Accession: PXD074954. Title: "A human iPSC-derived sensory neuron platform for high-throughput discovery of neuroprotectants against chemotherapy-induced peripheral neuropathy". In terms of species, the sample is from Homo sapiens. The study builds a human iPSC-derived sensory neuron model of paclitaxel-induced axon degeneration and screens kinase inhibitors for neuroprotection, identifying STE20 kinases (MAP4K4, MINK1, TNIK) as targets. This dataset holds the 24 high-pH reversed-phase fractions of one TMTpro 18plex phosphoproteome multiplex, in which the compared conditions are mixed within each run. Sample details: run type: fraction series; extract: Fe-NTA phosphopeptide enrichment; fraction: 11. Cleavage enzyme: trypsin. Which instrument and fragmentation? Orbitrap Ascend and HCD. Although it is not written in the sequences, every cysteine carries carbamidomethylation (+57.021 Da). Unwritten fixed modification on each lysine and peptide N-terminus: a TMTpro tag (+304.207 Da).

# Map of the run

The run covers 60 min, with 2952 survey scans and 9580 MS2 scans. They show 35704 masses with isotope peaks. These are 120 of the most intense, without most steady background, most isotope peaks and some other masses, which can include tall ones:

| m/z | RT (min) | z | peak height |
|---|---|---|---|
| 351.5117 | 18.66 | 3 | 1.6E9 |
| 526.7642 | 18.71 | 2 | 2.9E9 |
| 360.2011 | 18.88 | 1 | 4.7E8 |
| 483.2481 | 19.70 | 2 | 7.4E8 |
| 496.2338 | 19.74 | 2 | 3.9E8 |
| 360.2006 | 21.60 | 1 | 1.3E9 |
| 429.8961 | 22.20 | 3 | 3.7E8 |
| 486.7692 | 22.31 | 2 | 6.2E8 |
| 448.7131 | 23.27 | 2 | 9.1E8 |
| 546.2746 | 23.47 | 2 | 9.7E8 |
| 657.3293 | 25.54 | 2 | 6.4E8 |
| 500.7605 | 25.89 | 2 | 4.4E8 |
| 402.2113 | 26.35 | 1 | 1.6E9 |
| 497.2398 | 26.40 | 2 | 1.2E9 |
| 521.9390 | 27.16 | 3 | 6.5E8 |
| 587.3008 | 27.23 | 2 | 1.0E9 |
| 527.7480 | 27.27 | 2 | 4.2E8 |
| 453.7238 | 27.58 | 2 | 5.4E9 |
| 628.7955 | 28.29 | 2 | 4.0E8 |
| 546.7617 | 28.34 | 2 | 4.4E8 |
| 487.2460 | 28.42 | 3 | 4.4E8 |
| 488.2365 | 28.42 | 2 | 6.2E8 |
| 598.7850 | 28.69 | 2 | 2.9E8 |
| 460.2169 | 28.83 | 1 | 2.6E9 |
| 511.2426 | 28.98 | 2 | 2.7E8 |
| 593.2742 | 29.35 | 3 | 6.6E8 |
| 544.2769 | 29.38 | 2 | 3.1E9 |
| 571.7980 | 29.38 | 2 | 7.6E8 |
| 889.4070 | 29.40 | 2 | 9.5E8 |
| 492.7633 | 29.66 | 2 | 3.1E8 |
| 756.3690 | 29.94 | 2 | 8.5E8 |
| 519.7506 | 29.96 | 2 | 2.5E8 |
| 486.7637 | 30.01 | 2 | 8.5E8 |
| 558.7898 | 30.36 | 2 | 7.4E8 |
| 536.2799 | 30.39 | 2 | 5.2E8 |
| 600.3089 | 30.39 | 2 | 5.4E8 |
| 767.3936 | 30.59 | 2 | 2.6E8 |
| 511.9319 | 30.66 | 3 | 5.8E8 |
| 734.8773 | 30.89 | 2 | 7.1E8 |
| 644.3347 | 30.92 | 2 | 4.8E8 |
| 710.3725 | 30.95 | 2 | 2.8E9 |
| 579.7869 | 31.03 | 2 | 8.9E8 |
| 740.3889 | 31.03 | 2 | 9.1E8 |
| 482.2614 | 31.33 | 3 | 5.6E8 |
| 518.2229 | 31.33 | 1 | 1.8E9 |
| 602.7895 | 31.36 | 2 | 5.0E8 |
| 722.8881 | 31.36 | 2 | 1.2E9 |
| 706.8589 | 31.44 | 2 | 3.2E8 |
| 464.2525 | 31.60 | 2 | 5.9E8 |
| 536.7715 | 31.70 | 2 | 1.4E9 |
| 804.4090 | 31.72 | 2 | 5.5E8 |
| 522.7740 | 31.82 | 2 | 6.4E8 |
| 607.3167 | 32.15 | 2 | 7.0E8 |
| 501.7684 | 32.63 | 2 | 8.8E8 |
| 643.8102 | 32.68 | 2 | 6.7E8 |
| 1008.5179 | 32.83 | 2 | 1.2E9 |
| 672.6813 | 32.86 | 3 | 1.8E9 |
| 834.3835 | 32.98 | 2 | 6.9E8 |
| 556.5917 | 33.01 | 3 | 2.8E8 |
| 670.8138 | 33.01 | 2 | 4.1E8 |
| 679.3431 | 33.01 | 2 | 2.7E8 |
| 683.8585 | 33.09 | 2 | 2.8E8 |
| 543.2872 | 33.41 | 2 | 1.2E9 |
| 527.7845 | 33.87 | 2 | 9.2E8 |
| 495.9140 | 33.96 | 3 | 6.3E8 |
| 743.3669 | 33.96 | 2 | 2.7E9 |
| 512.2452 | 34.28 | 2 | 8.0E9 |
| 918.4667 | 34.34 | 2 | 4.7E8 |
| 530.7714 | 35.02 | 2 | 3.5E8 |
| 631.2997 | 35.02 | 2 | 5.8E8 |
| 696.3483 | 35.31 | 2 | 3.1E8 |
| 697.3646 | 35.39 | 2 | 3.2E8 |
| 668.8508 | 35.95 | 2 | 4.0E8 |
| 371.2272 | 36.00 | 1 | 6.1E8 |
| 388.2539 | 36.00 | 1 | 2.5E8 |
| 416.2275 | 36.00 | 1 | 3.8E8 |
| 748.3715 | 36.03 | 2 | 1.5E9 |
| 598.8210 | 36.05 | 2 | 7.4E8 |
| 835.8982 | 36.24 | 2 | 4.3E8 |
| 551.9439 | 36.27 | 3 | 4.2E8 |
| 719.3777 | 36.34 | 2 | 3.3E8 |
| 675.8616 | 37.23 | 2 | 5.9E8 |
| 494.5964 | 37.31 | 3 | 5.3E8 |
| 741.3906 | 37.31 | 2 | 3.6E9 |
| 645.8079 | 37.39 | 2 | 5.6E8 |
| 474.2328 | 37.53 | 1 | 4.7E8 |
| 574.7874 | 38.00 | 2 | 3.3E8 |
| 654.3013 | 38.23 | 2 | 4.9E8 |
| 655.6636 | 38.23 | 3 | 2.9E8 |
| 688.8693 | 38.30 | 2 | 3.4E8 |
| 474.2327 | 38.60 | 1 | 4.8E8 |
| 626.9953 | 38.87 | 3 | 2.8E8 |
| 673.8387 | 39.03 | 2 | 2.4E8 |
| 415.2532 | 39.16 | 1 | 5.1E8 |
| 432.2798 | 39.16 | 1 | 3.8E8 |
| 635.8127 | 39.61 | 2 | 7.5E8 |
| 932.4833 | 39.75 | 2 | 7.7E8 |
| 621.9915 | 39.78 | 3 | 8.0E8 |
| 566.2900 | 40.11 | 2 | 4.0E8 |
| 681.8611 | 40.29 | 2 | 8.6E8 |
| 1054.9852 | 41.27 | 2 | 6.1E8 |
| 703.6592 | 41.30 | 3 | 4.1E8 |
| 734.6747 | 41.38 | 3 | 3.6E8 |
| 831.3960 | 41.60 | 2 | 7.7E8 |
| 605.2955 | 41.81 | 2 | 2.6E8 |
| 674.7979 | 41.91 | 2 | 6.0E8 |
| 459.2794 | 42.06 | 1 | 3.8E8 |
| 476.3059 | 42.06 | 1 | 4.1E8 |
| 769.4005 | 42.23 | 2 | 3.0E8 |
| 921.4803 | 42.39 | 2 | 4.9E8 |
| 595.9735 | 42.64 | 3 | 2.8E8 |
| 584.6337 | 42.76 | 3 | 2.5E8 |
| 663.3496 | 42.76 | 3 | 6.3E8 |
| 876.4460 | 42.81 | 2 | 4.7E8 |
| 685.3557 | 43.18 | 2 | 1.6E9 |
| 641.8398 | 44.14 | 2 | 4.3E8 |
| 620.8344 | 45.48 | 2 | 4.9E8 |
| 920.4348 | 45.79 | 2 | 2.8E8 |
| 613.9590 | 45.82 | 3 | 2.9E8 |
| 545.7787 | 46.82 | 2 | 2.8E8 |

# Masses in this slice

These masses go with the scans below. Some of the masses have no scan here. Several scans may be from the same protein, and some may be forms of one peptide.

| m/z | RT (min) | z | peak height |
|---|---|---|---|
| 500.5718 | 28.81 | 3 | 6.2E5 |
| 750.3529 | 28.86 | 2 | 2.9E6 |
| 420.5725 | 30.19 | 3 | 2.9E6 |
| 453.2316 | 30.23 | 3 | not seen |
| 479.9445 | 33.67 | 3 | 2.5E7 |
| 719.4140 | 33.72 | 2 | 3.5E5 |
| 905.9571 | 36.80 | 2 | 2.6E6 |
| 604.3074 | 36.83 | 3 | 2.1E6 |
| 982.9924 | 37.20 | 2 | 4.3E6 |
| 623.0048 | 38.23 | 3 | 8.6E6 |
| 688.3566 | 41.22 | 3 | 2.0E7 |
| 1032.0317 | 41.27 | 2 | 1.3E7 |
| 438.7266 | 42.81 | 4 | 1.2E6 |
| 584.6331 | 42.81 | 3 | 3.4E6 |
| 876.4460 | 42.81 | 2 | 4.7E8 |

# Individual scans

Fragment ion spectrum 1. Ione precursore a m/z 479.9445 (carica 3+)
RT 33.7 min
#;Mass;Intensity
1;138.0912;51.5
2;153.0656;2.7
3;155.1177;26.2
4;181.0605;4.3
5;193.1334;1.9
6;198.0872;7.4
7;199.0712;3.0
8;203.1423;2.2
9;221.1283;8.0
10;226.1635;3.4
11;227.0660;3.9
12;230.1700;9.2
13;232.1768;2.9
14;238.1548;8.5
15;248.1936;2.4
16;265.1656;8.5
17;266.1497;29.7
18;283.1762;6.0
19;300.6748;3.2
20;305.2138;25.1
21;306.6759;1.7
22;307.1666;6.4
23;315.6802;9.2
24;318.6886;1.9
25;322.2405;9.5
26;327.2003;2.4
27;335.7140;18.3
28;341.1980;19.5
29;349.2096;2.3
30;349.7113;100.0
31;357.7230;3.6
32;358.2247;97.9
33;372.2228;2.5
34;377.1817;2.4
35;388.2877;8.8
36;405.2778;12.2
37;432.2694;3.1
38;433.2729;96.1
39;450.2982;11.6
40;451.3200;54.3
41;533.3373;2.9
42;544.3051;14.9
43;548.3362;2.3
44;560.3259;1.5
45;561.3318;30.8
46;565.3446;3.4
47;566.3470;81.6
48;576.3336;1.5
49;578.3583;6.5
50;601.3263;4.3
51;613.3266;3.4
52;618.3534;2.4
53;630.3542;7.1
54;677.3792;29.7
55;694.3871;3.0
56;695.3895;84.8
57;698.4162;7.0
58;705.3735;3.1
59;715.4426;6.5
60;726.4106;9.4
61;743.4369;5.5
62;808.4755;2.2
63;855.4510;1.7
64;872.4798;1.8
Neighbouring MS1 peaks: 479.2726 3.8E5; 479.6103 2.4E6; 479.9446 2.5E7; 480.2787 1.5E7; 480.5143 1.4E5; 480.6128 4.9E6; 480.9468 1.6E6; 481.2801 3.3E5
Fragment matches: 451.3200 [y1 +K], 226.1635 [y1^2+], 566.3470 [y2 +D], 695.3895 [y3 +E], 808.4755 [y4 +I], 433.2729 [b1 +Q], 561.3318 [b2 +Q], 630.3542 [b3 +S(-h2o)], 743.4369 [b4 +I], 872.4798 [b5 +E], 548.3362 [y2-18], 677.3792 [y3-18], 544.3051 [b2-17], 613.3266 [b3-17], 726.4106 [b4-17], 855.4510 [b5-17], 405.2778 [a1], 533.3373 [a2], 715.4426 [a4], 198.0872 [internal-QS(-h2o)], 305.2138 [cleaved tag]
Call: QQS(-h2o)IEDK
Probability: 0.90
From: Protein PRRC2B (PRRC2B, Q5JSZ5)

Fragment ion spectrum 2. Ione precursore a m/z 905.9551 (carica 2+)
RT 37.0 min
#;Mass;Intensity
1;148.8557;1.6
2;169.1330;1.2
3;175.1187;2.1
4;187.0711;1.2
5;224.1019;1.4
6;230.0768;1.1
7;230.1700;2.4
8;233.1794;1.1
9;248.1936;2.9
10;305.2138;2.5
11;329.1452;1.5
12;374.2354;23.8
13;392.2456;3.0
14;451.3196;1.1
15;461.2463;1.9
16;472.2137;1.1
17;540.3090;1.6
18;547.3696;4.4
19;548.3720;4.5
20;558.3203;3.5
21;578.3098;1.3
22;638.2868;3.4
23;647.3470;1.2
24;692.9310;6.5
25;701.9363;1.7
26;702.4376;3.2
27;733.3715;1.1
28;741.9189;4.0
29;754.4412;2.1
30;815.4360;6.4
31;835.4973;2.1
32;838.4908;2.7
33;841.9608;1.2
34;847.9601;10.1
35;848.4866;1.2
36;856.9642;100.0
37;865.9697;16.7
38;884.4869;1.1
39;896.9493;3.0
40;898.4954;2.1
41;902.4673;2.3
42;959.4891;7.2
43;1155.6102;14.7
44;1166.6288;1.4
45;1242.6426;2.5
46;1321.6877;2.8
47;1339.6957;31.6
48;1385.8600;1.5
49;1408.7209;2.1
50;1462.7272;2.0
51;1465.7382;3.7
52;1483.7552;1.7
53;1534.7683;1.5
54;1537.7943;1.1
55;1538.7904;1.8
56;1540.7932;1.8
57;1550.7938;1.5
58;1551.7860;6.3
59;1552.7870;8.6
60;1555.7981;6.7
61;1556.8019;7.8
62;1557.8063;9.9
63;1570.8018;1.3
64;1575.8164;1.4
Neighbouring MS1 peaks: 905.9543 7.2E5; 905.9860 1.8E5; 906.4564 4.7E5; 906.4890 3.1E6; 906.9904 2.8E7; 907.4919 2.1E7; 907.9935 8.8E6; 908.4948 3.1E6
Fragment matches: 175.1187 [y1 +R], 461.2463 [y4 +AQS], 647.3470 [y6 +SV], 815.4360 [y8 +PA], 902.4673 [y9 +S], 959.4891 [y10 +G], 1155.6102 [y12 +PV], 578.3098 [y12^2+], 1242.6426 [y13 +S], 1339.6957 [y14 +P], 472.2137 [b1 +S(ph)], 1321.6877 [y14-18], 558.3203 [b3-98], 638.2868 [b3-18], 754.4412 [b5-98], 898.4954 [b7-98], 856.9642 [precursor-98^2+], 896.9493 [precursor-18^2+], 305.2138 [cleaved tag]
Call: S(ph)PSPVGSPASVAQSR
Probability: 0.99
From: AT-rich interactive domain-containing protein 1A (ARID1A, O14497)

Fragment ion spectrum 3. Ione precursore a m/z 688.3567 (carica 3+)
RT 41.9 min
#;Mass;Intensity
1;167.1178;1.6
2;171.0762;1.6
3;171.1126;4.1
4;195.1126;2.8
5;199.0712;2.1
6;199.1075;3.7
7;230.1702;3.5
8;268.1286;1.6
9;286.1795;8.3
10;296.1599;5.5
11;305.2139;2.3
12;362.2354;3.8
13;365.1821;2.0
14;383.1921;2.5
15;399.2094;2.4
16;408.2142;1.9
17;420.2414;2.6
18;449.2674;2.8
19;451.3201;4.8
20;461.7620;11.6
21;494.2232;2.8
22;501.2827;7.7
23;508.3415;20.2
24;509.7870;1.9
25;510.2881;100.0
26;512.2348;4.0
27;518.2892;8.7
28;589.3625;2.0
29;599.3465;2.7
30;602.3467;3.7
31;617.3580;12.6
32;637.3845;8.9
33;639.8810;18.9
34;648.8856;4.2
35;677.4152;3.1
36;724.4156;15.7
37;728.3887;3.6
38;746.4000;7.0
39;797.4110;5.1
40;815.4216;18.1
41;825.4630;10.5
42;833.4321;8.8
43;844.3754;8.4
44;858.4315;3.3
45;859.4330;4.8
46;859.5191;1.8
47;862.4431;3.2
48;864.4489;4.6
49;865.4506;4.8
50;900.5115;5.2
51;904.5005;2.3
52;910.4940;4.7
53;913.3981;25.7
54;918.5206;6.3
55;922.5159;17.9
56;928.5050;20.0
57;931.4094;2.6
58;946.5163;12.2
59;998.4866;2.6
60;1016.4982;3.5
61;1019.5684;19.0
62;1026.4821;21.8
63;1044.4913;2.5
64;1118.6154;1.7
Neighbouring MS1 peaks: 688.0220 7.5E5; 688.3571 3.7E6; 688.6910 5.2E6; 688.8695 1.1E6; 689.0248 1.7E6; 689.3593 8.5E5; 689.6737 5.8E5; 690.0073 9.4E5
Fragment matches: 451.3201 [y1 +K], 508.3415 [y2 +G], 637.3845 [y3 +E], 724.4156 [y4 +S], 825.4630 [y5 +T], 922.5159 [y6 +P], 461.7620 [y6^2+], 1019.5684 [y7 +P], 510.2881 [y7^2+], 362.2354 [b1 +G], 449.2674 [b2 +S], 844.3754 [b5 +S(ph)VE], 931.4094 [b6 +S], 1044.4913 [b7 +L], 904.5005 [y6-18], 501.2827 [y7-18^2+], 518.2892 [b3-98], 617.3580 [b4-98], 746.4000 [b5-98], 833.4321 [b6-98], 913.3981 [b6-18], 946.5163 [b7-98], 1026.4821 [b7-18], 1016.4982 [a7], 167.1178 [internal-PP-28], 171.1126 [internal-PT-28], 195.1126 [internal-PP], 199.1075 [internal-PT], 296.1599 [internal-PPT], 383.1921 [internal-PPTS], 512.2348 [internal-PPTSE], 305.2139 [cleaved tag]
Call: GSS(ph)VESLPPTSEGK
Probability: 0.95
From: Mitogen-activated protein kinase kinase kinase 7 (MAP3K7, O43318)

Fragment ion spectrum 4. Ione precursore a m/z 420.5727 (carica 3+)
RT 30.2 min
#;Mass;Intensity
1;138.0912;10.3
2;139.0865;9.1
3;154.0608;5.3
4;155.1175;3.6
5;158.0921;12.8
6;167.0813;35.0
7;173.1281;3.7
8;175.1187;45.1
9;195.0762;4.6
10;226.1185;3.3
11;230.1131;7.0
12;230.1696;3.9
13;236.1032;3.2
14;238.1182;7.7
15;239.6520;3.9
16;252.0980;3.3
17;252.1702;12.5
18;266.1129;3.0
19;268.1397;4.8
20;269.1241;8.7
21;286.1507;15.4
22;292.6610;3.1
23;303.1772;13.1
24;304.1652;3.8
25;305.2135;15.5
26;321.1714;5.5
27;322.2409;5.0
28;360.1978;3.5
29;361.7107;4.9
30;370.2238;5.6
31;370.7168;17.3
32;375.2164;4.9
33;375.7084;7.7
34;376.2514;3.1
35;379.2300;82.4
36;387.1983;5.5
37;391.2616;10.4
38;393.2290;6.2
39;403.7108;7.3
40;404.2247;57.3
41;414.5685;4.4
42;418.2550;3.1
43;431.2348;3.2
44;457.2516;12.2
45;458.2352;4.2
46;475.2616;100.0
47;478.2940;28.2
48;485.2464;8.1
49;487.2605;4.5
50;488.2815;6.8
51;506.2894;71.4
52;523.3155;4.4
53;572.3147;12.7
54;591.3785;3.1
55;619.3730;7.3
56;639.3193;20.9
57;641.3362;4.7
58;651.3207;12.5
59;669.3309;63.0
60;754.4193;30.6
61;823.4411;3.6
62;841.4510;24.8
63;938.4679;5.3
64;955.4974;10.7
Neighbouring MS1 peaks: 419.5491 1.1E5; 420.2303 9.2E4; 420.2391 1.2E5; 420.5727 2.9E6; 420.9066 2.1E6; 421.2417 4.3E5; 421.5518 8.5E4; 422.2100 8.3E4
Fragment matches: 175.1187 [y1 +R], 303.1772 [y2 +Q], 404.2247 [y3 +T], 475.2616 [y4 +A], 572.3147 [y5 +P], 641.3362 [y6 +S(-h2o)], 321.1714 [y6^2+], 754.4193 [y7 +L], 841.4510 [y8 +S], 506.2894 [b2 +NS], 619.3730 [b3 +L], 158.0921 [y1-17], 286.1507 [y2-17], 387.1983 [y3-17], 457.2516 [y4-18], 458.2352 [y4-17], 823.4411 [y8-18], 488.2815 [b2-18], 391.2616 [a1], 478.2940 [a2], 591.3785 [a3], 414.5685 [precursor-18^3+], 139.0865 [internal-S(-h2o)P-28], 167.0813 [internal-S(-h2o)P], 230.1131 [internal-TQ], 238.1182 [internal-S(-h2o)PA], 305.2135 [cleaved tag]
Call: NSLS(-h2o)PATQR
Probability: 0.90
From: Leiomodin-1 (LMOD1, P29536)

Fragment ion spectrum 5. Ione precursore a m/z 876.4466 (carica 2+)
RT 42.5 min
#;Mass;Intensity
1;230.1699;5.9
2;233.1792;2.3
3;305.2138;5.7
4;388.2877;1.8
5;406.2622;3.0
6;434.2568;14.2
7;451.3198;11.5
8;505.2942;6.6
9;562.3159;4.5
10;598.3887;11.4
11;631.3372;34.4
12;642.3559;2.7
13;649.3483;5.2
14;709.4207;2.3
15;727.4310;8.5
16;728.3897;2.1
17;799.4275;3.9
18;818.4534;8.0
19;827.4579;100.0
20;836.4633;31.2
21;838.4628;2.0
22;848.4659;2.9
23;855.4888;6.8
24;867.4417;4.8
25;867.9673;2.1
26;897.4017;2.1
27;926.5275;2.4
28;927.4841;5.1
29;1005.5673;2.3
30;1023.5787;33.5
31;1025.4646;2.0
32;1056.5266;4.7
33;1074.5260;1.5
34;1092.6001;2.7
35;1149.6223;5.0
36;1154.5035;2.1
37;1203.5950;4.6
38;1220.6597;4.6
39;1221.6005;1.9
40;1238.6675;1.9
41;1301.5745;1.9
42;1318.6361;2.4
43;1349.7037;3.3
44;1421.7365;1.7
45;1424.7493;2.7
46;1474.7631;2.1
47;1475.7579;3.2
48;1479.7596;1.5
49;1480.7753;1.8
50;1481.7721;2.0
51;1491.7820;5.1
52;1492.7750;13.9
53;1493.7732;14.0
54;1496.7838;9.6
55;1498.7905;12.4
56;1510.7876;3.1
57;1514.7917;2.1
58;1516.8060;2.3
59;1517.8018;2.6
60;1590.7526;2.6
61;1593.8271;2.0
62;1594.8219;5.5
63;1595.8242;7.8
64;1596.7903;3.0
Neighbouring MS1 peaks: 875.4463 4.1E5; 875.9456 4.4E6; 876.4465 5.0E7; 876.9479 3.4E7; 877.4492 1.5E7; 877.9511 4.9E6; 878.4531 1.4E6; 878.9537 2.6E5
Fragment matches: 451.3198 [y1 +K], 598.3887 [y2 +F], 727.4310 [y3 +E], 855.4888 [y4 +Q], 926.5275 [y5 +A], 1023.5787 [y6 +P], 1318.6361 [y9 +AGS(ph)], 434.2568 [b1 +E], 505.2942 [b2 +A], 562.3159 [b3 +G], 897.4017 [b6 +S(ph)PA], 1025.4646 [b7 +Q], 1154.5035 [b8 +E], 1301.5745 [b9 +F], 709.4207 [y3-18], 838.4628 [y4-17], 1005.5673 [y6-18], 1092.6001 [y7-98], 1149.6223 [y8-98], 1220.6597 [y9-98], 631.3372 [b4-98], 728.3897 [b5-98], 799.4275 [b6-98], 927.4841 [b7-98], 1056.5266 [b8-98], 1203.5950 [b9-98], 406.2622 [a1], 827.4579 [precursor-98^2+], 867.4417 [precursor-18^2+], 305.2138 [cleaved tag]
Call: EAGS(ph)PAQEFK
Probability: 0.99
From: Protein PRRC2B (PRRC2B, Q5JSZ5)

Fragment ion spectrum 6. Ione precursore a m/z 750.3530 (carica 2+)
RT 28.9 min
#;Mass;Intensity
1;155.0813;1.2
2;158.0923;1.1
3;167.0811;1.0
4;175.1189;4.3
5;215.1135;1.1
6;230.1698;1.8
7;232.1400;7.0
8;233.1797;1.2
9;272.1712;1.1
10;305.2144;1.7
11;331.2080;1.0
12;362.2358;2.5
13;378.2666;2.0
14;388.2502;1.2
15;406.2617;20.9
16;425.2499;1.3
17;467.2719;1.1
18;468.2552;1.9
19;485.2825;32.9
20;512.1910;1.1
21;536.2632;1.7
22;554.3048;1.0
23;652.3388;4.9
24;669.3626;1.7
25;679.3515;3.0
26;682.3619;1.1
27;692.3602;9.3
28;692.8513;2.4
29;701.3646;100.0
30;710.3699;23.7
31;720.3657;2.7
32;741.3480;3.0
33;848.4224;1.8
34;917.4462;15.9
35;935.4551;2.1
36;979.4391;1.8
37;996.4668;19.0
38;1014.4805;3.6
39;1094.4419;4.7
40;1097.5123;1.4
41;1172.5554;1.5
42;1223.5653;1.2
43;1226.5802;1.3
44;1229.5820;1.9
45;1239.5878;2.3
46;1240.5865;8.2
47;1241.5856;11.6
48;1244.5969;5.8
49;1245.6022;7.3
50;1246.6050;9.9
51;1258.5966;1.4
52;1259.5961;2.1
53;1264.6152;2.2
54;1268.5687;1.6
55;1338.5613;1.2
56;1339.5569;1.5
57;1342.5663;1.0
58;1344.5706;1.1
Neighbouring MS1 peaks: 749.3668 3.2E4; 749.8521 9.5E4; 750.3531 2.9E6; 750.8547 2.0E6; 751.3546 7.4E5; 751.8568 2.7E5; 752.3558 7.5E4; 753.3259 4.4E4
Fragment matches: 175.1189 [y1 +R], 232.1400 [y2 +G], 331.2080 [y3 +V], 485.2825 [y5 +PG], 1094.4419 [y10], 406.2617 [b1 +T], 720.3657 [b4 +PGC], 848.4224 [b5 +Q], 1268.5687 [b9], 158.0923 [y1-17], 215.1135 [y2-17], 468.2552 [y5-17], 554.3048 [y6-98], 682.3619 [y7-98], 996.4668 [y10-98], 917.4462 [b6-98], 378.2666 [a1], 701.3646 [precursor-98^2+], 741.3480 [precursor-18^2+], 155.0813 [internal-PG], 305.2144 [cleaved tag]
Call: TPGCQS(ph)PGVGR
Probability: 0.99
From: Axin-2 (AXIN2, Q9Y2T1)

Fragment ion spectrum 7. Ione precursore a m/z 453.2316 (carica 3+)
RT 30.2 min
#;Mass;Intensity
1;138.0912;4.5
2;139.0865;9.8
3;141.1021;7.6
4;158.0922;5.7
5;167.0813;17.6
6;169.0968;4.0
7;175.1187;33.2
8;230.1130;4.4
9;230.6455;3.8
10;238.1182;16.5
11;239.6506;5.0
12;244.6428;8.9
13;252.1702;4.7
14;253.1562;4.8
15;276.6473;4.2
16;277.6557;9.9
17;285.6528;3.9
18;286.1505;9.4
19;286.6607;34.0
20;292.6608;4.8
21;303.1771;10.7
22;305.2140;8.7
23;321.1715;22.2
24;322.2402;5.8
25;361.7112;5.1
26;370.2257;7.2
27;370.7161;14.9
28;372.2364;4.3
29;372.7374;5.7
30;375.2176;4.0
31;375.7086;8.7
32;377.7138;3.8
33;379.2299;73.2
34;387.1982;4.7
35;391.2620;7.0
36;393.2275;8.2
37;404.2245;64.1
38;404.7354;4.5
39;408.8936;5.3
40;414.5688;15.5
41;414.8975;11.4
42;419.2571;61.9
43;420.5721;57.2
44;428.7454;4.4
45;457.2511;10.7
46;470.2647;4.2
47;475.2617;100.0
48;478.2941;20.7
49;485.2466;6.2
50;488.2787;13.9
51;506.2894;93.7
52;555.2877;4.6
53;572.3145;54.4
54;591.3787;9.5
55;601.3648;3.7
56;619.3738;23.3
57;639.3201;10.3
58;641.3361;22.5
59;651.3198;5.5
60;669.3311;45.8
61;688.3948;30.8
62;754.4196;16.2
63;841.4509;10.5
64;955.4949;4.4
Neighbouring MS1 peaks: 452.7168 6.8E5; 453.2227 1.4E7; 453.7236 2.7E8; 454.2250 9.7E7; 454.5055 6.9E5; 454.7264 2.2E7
Against scan 4, the neutral mass is about 97.98 Da heavier. Shared peaks include scan 4's b2, b3, y1, y2, y3, y4 and y5.
Fragment matches: 175.1187 [y1 +R], 303.1771 [y2 +Q], 404.2245 [y3 +T], 475.2617 [y4 +A], 572.3145 [y5 +P], 286.6607 [y5^2+], 419.2571 [b1 +N], 506.2894 [b2 +S], 619.3738 [b3 +L], 158.0922 [y1-17], 286.1505 [y2-17], 387.1982 [y3-17], 457.2511 [y4-18], 555.2877 [y5-17], 277.6557 [y5-18^2+], 641.3361 [y6-98], 321.1715 [y6-98^2+], 754.4196 [y7-98], 377.7138 [y7-98^2+], 841.4509 [y8-98], 488.2787 [b2-18], 601.3648 [b3-18], 688.3948 [b4-98], 391.2620 [a1], 478.2941 [a2], 591.3787 [a3], 420.5721 [precursor-98^3+], 141.1021 [internal-PA-28], 169.0968 [internal-PA], 230.1130 [internal-TQ], 305.2140 [cleaved tag]
Call: NSLS(ph)PATQR
Probability: 0.99
From: Leiomodin-1 (LMOD1, P29536)

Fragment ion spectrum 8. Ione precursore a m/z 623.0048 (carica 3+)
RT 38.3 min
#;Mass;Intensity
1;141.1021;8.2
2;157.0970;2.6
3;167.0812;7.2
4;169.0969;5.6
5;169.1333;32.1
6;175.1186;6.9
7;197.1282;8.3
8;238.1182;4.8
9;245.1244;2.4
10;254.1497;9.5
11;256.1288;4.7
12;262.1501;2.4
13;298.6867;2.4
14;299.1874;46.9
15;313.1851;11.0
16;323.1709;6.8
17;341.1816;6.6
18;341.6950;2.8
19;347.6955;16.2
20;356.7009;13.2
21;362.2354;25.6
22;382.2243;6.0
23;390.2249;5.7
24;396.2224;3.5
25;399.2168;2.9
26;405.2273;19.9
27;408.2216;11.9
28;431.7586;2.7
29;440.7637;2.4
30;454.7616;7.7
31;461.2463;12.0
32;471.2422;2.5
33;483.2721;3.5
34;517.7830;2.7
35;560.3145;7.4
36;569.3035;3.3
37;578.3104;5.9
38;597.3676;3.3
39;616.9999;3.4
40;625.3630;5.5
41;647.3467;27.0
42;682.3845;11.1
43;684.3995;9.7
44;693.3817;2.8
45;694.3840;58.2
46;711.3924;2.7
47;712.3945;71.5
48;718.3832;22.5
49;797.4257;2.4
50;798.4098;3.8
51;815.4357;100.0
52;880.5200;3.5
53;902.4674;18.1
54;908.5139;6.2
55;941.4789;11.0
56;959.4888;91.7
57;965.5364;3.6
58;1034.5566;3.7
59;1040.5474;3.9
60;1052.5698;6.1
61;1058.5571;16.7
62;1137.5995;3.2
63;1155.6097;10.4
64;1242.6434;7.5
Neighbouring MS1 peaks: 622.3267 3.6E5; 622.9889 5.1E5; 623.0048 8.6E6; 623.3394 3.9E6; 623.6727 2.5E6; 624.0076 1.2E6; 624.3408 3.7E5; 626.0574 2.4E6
Relative to scan 2, the neutral mass is about 56.10 Da heavier. Shared peaks include that scan's y4, y6, y8, y9, y10, y12, y12^2+ and y13.
Fragment matches: 175.1186 [y1 +R], 262.1501 [y2 +S], 461.2463 [y4 +AQ], 560.3145 [y5 +V], 647.3467 [y6 +S], 718.3832 [y7 +A], 815.4357 [y8 +P], 408.2216 [y8^2+], 902.4674 [y9 +S], 959.4888 [y10 +G], 1058.5571 [y11 +V], 1155.6097 [y12 +P], 578.3104 [y12^2+], 1242.6434 [y13 +S], 362.2354 [b1 +G], 625.3630 [b4 +PS(-h2o)P], 712.3945 [b5 +S], 908.5139 [b7 +PV], 965.5364 [b8 +G], 1052.5698 [b9 +S], 245.1244 [y2-17], 797.4257 [y8-18], 798.4098 [y8-17], 399.2168 [y8-18^2+], 941.4789 [y10-18], 471.2422 [y10-18^2+], 1040.5474 [y11-18], 1137.5995 [y12-18], 569.3035 [y12-18^2+], 694.3840 [b5-18], 1034.5566 [b9-18], 597.3676 [a4], 684.3995 [a5], 880.5200 [a7], 616.9999 [precursor-18^3+], 141.1021 [internal-PA-28], 157.0970 [internal-VG], 167.0812 [internal-PS(-h2o)], 169.0969 [internal-PA], 169.1333 [internal-PV-28], 197.1282 [internal-PV], 238.1182 [internal-SPA-18], 254.1497 [internal-PVG], 256.1288 [internal-SPA], 341.1816 [internal-SPVG]
Call: GPS(-h2o)PSPVGSPASVAQSR
Probability: 0.85
From: AT-rich interactive domain-containing protein 1A (ARID1A, O14497)

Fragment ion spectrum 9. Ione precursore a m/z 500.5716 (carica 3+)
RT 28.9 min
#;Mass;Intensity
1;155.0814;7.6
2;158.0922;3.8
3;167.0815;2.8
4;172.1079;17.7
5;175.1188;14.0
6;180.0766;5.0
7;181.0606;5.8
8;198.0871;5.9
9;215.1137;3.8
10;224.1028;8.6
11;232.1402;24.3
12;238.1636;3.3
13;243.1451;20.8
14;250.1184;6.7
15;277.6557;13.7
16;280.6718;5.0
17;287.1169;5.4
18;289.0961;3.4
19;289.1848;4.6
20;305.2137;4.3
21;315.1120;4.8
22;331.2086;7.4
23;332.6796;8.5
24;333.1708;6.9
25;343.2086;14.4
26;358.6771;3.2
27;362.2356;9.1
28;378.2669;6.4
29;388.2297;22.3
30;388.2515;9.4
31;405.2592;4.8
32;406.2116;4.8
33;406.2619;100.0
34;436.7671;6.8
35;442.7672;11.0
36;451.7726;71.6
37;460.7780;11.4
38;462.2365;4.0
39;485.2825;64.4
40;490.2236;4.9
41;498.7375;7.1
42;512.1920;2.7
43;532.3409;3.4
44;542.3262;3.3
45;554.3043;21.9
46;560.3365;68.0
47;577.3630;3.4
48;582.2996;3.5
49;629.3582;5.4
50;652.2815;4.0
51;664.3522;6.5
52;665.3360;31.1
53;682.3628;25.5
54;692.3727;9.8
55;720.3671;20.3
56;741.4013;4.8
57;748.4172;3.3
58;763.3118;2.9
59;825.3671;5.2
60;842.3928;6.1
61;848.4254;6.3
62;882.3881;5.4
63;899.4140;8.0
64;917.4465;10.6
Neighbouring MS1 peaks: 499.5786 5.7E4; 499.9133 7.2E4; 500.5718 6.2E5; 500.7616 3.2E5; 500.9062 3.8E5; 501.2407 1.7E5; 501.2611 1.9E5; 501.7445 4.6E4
The same neutral mass as scan 6, in a different charge state and at about the same time. The peaks in common include scan 6's b1, b4, b5, y1, y2, y3 and y5.
Fragment matches: 175.1188 [y1 +R], 232.1402 [y2 +G], 331.2086 [y3 +V], 388.2297 [y4 +G], 485.2825 [y5 +P], 243.1451 [y5^2+], 652.2815 [y6 +S(ph)], 406.2619 [b1 +T], 560.3365 [b3 +PG], 720.3671 [b4 +C], 848.4254 [b5 +Q], 158.0922 [y1-17], 215.1137 [y2-17], 554.3043 [y6-98], 277.6557 [y6-98^2+], 682.3628 [y7-98], 763.3118 [y7-17], 842.3928 [y8-98], 899.4140 [y9-98], 498.7375 [y10-98^2+], 542.3262 [b3-18], 917.4465 [b6-98], 378.2669 [a1], 532.3409 [a3], 692.3727 [a4], 155.0814 [internal-PG], 289.0961 [internal-CQ], 315.1120 [internal-PGC], 305.2137 [cleaved tag]
Call: TPGCQS(ph)PGVGR
Probability: 0.99
From: Axin-2 (AXIN2, Q9Y2T1)

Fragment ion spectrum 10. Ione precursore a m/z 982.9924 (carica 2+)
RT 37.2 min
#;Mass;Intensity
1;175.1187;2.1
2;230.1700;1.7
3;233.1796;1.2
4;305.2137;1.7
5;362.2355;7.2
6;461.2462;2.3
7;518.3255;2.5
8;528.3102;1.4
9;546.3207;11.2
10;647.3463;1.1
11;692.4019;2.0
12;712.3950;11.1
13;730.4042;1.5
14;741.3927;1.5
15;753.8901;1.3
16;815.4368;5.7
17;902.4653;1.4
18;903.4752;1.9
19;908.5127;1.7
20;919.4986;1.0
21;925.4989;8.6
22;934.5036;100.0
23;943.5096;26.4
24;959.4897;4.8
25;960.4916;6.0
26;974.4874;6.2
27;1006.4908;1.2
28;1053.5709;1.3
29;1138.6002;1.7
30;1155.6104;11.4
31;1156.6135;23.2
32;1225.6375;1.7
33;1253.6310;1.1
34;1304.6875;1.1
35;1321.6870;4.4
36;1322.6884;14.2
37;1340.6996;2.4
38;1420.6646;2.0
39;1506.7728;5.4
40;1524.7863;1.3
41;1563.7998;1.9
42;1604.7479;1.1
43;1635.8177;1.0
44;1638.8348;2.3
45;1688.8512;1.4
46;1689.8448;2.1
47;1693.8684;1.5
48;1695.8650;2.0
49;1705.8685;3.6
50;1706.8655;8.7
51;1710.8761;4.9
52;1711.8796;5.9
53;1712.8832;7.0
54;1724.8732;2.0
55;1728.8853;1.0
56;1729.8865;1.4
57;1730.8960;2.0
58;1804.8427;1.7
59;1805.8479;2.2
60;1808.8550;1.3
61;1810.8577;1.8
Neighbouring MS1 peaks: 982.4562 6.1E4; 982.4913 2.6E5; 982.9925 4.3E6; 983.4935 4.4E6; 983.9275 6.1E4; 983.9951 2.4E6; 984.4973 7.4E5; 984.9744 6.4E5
Relative to scan 2, the neutral mass is about 154.07 Da heavier. The peaks in common include that scan's y1, y4, y6, y8, y9, y10 and y12.
Fragment matches: 175.1187 [y1 +R], 461.2462 [y4 +AQS], 647.3463 [y6 +SV], 815.4368 [y8 +PA], 902.4653 [y9 +S], 959.4897 [y10 +G], 1155.6104 [y12 +PV], 362.2355 [b1 +G], 546.3207 [b3 +PS], 1006.4908 [b7], 1321.6870 [y14-98], 528.3102 [b3-18], 712.3950 [b5-98], 908.5127 [b7-98], 518.3255 [a3], 305.2137 [cleaved tag]
Call: GPSPS(ph)PVGSPASVAQSR
Probability: 0.98
From: AT-rich interactive domain-containing protein 1A (ARID1A, O14497)

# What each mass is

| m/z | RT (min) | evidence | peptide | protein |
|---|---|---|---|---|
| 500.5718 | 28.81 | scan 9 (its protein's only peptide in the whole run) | TPGCQS(ph)PGVGR | AXIN2 (rests on one peptide) |
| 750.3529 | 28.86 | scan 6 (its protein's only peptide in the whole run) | TPGCQS(ph)PGVGR | AXIN2 (rests on one peptide) |
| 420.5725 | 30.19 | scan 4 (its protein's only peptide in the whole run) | NSLS(-h2o)PATQR | LMOD1 (rests on one peptide) |
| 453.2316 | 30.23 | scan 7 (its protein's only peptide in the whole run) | NSLS(ph)PATQR | LMOD1 (rests on one peptide) |
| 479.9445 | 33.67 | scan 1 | QQS(-h2o)IEDK | PRRC2B |
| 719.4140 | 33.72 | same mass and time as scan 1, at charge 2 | QQS(-h2o)IEDK | PRRC2B |
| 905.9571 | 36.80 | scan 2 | S(ph)PSPVGSPASVAQSR | ARID1A |
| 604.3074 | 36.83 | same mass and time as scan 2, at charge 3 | S(ph)PSPVGSPASVAQSR | ARID1A |
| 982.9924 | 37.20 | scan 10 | GPSPS(ph)PVGSPASVAQSR | ARID1A |
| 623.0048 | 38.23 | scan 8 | GPS(-h2o)PSPVGSPASVAQSR | ARID1A |
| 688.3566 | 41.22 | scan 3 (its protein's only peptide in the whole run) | GSS(ph)VESLPPTSEGK | MAP3K7 (rests on one peptide) |
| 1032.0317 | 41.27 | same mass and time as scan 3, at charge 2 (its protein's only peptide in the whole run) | GSS(ph)VESLPPTSEGK | MAP3K7 (rests on one peptide) |
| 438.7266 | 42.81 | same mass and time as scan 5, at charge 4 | EAGS(ph)PAQEFK | PRRC2B |
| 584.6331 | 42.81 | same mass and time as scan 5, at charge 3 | EAGS(ph)PAQEFK | PRRC2B |
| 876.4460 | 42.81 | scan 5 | EAGS(ph)PAQEFK | PRRC2B |

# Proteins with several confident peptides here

- Scans 1 and 5: 2 peptides of Protein PRRC2B (PRRC2B, Q5JSZ5). These scans cover residues 478-484 and 610-619 of its 2229 residues.
- Scans 2, 8 and 10: 2 peptides of AT-rich interactive domain-containing protein 1A (ARID1A, O14497). These scans cover residues 694-710 of its 2285 residues.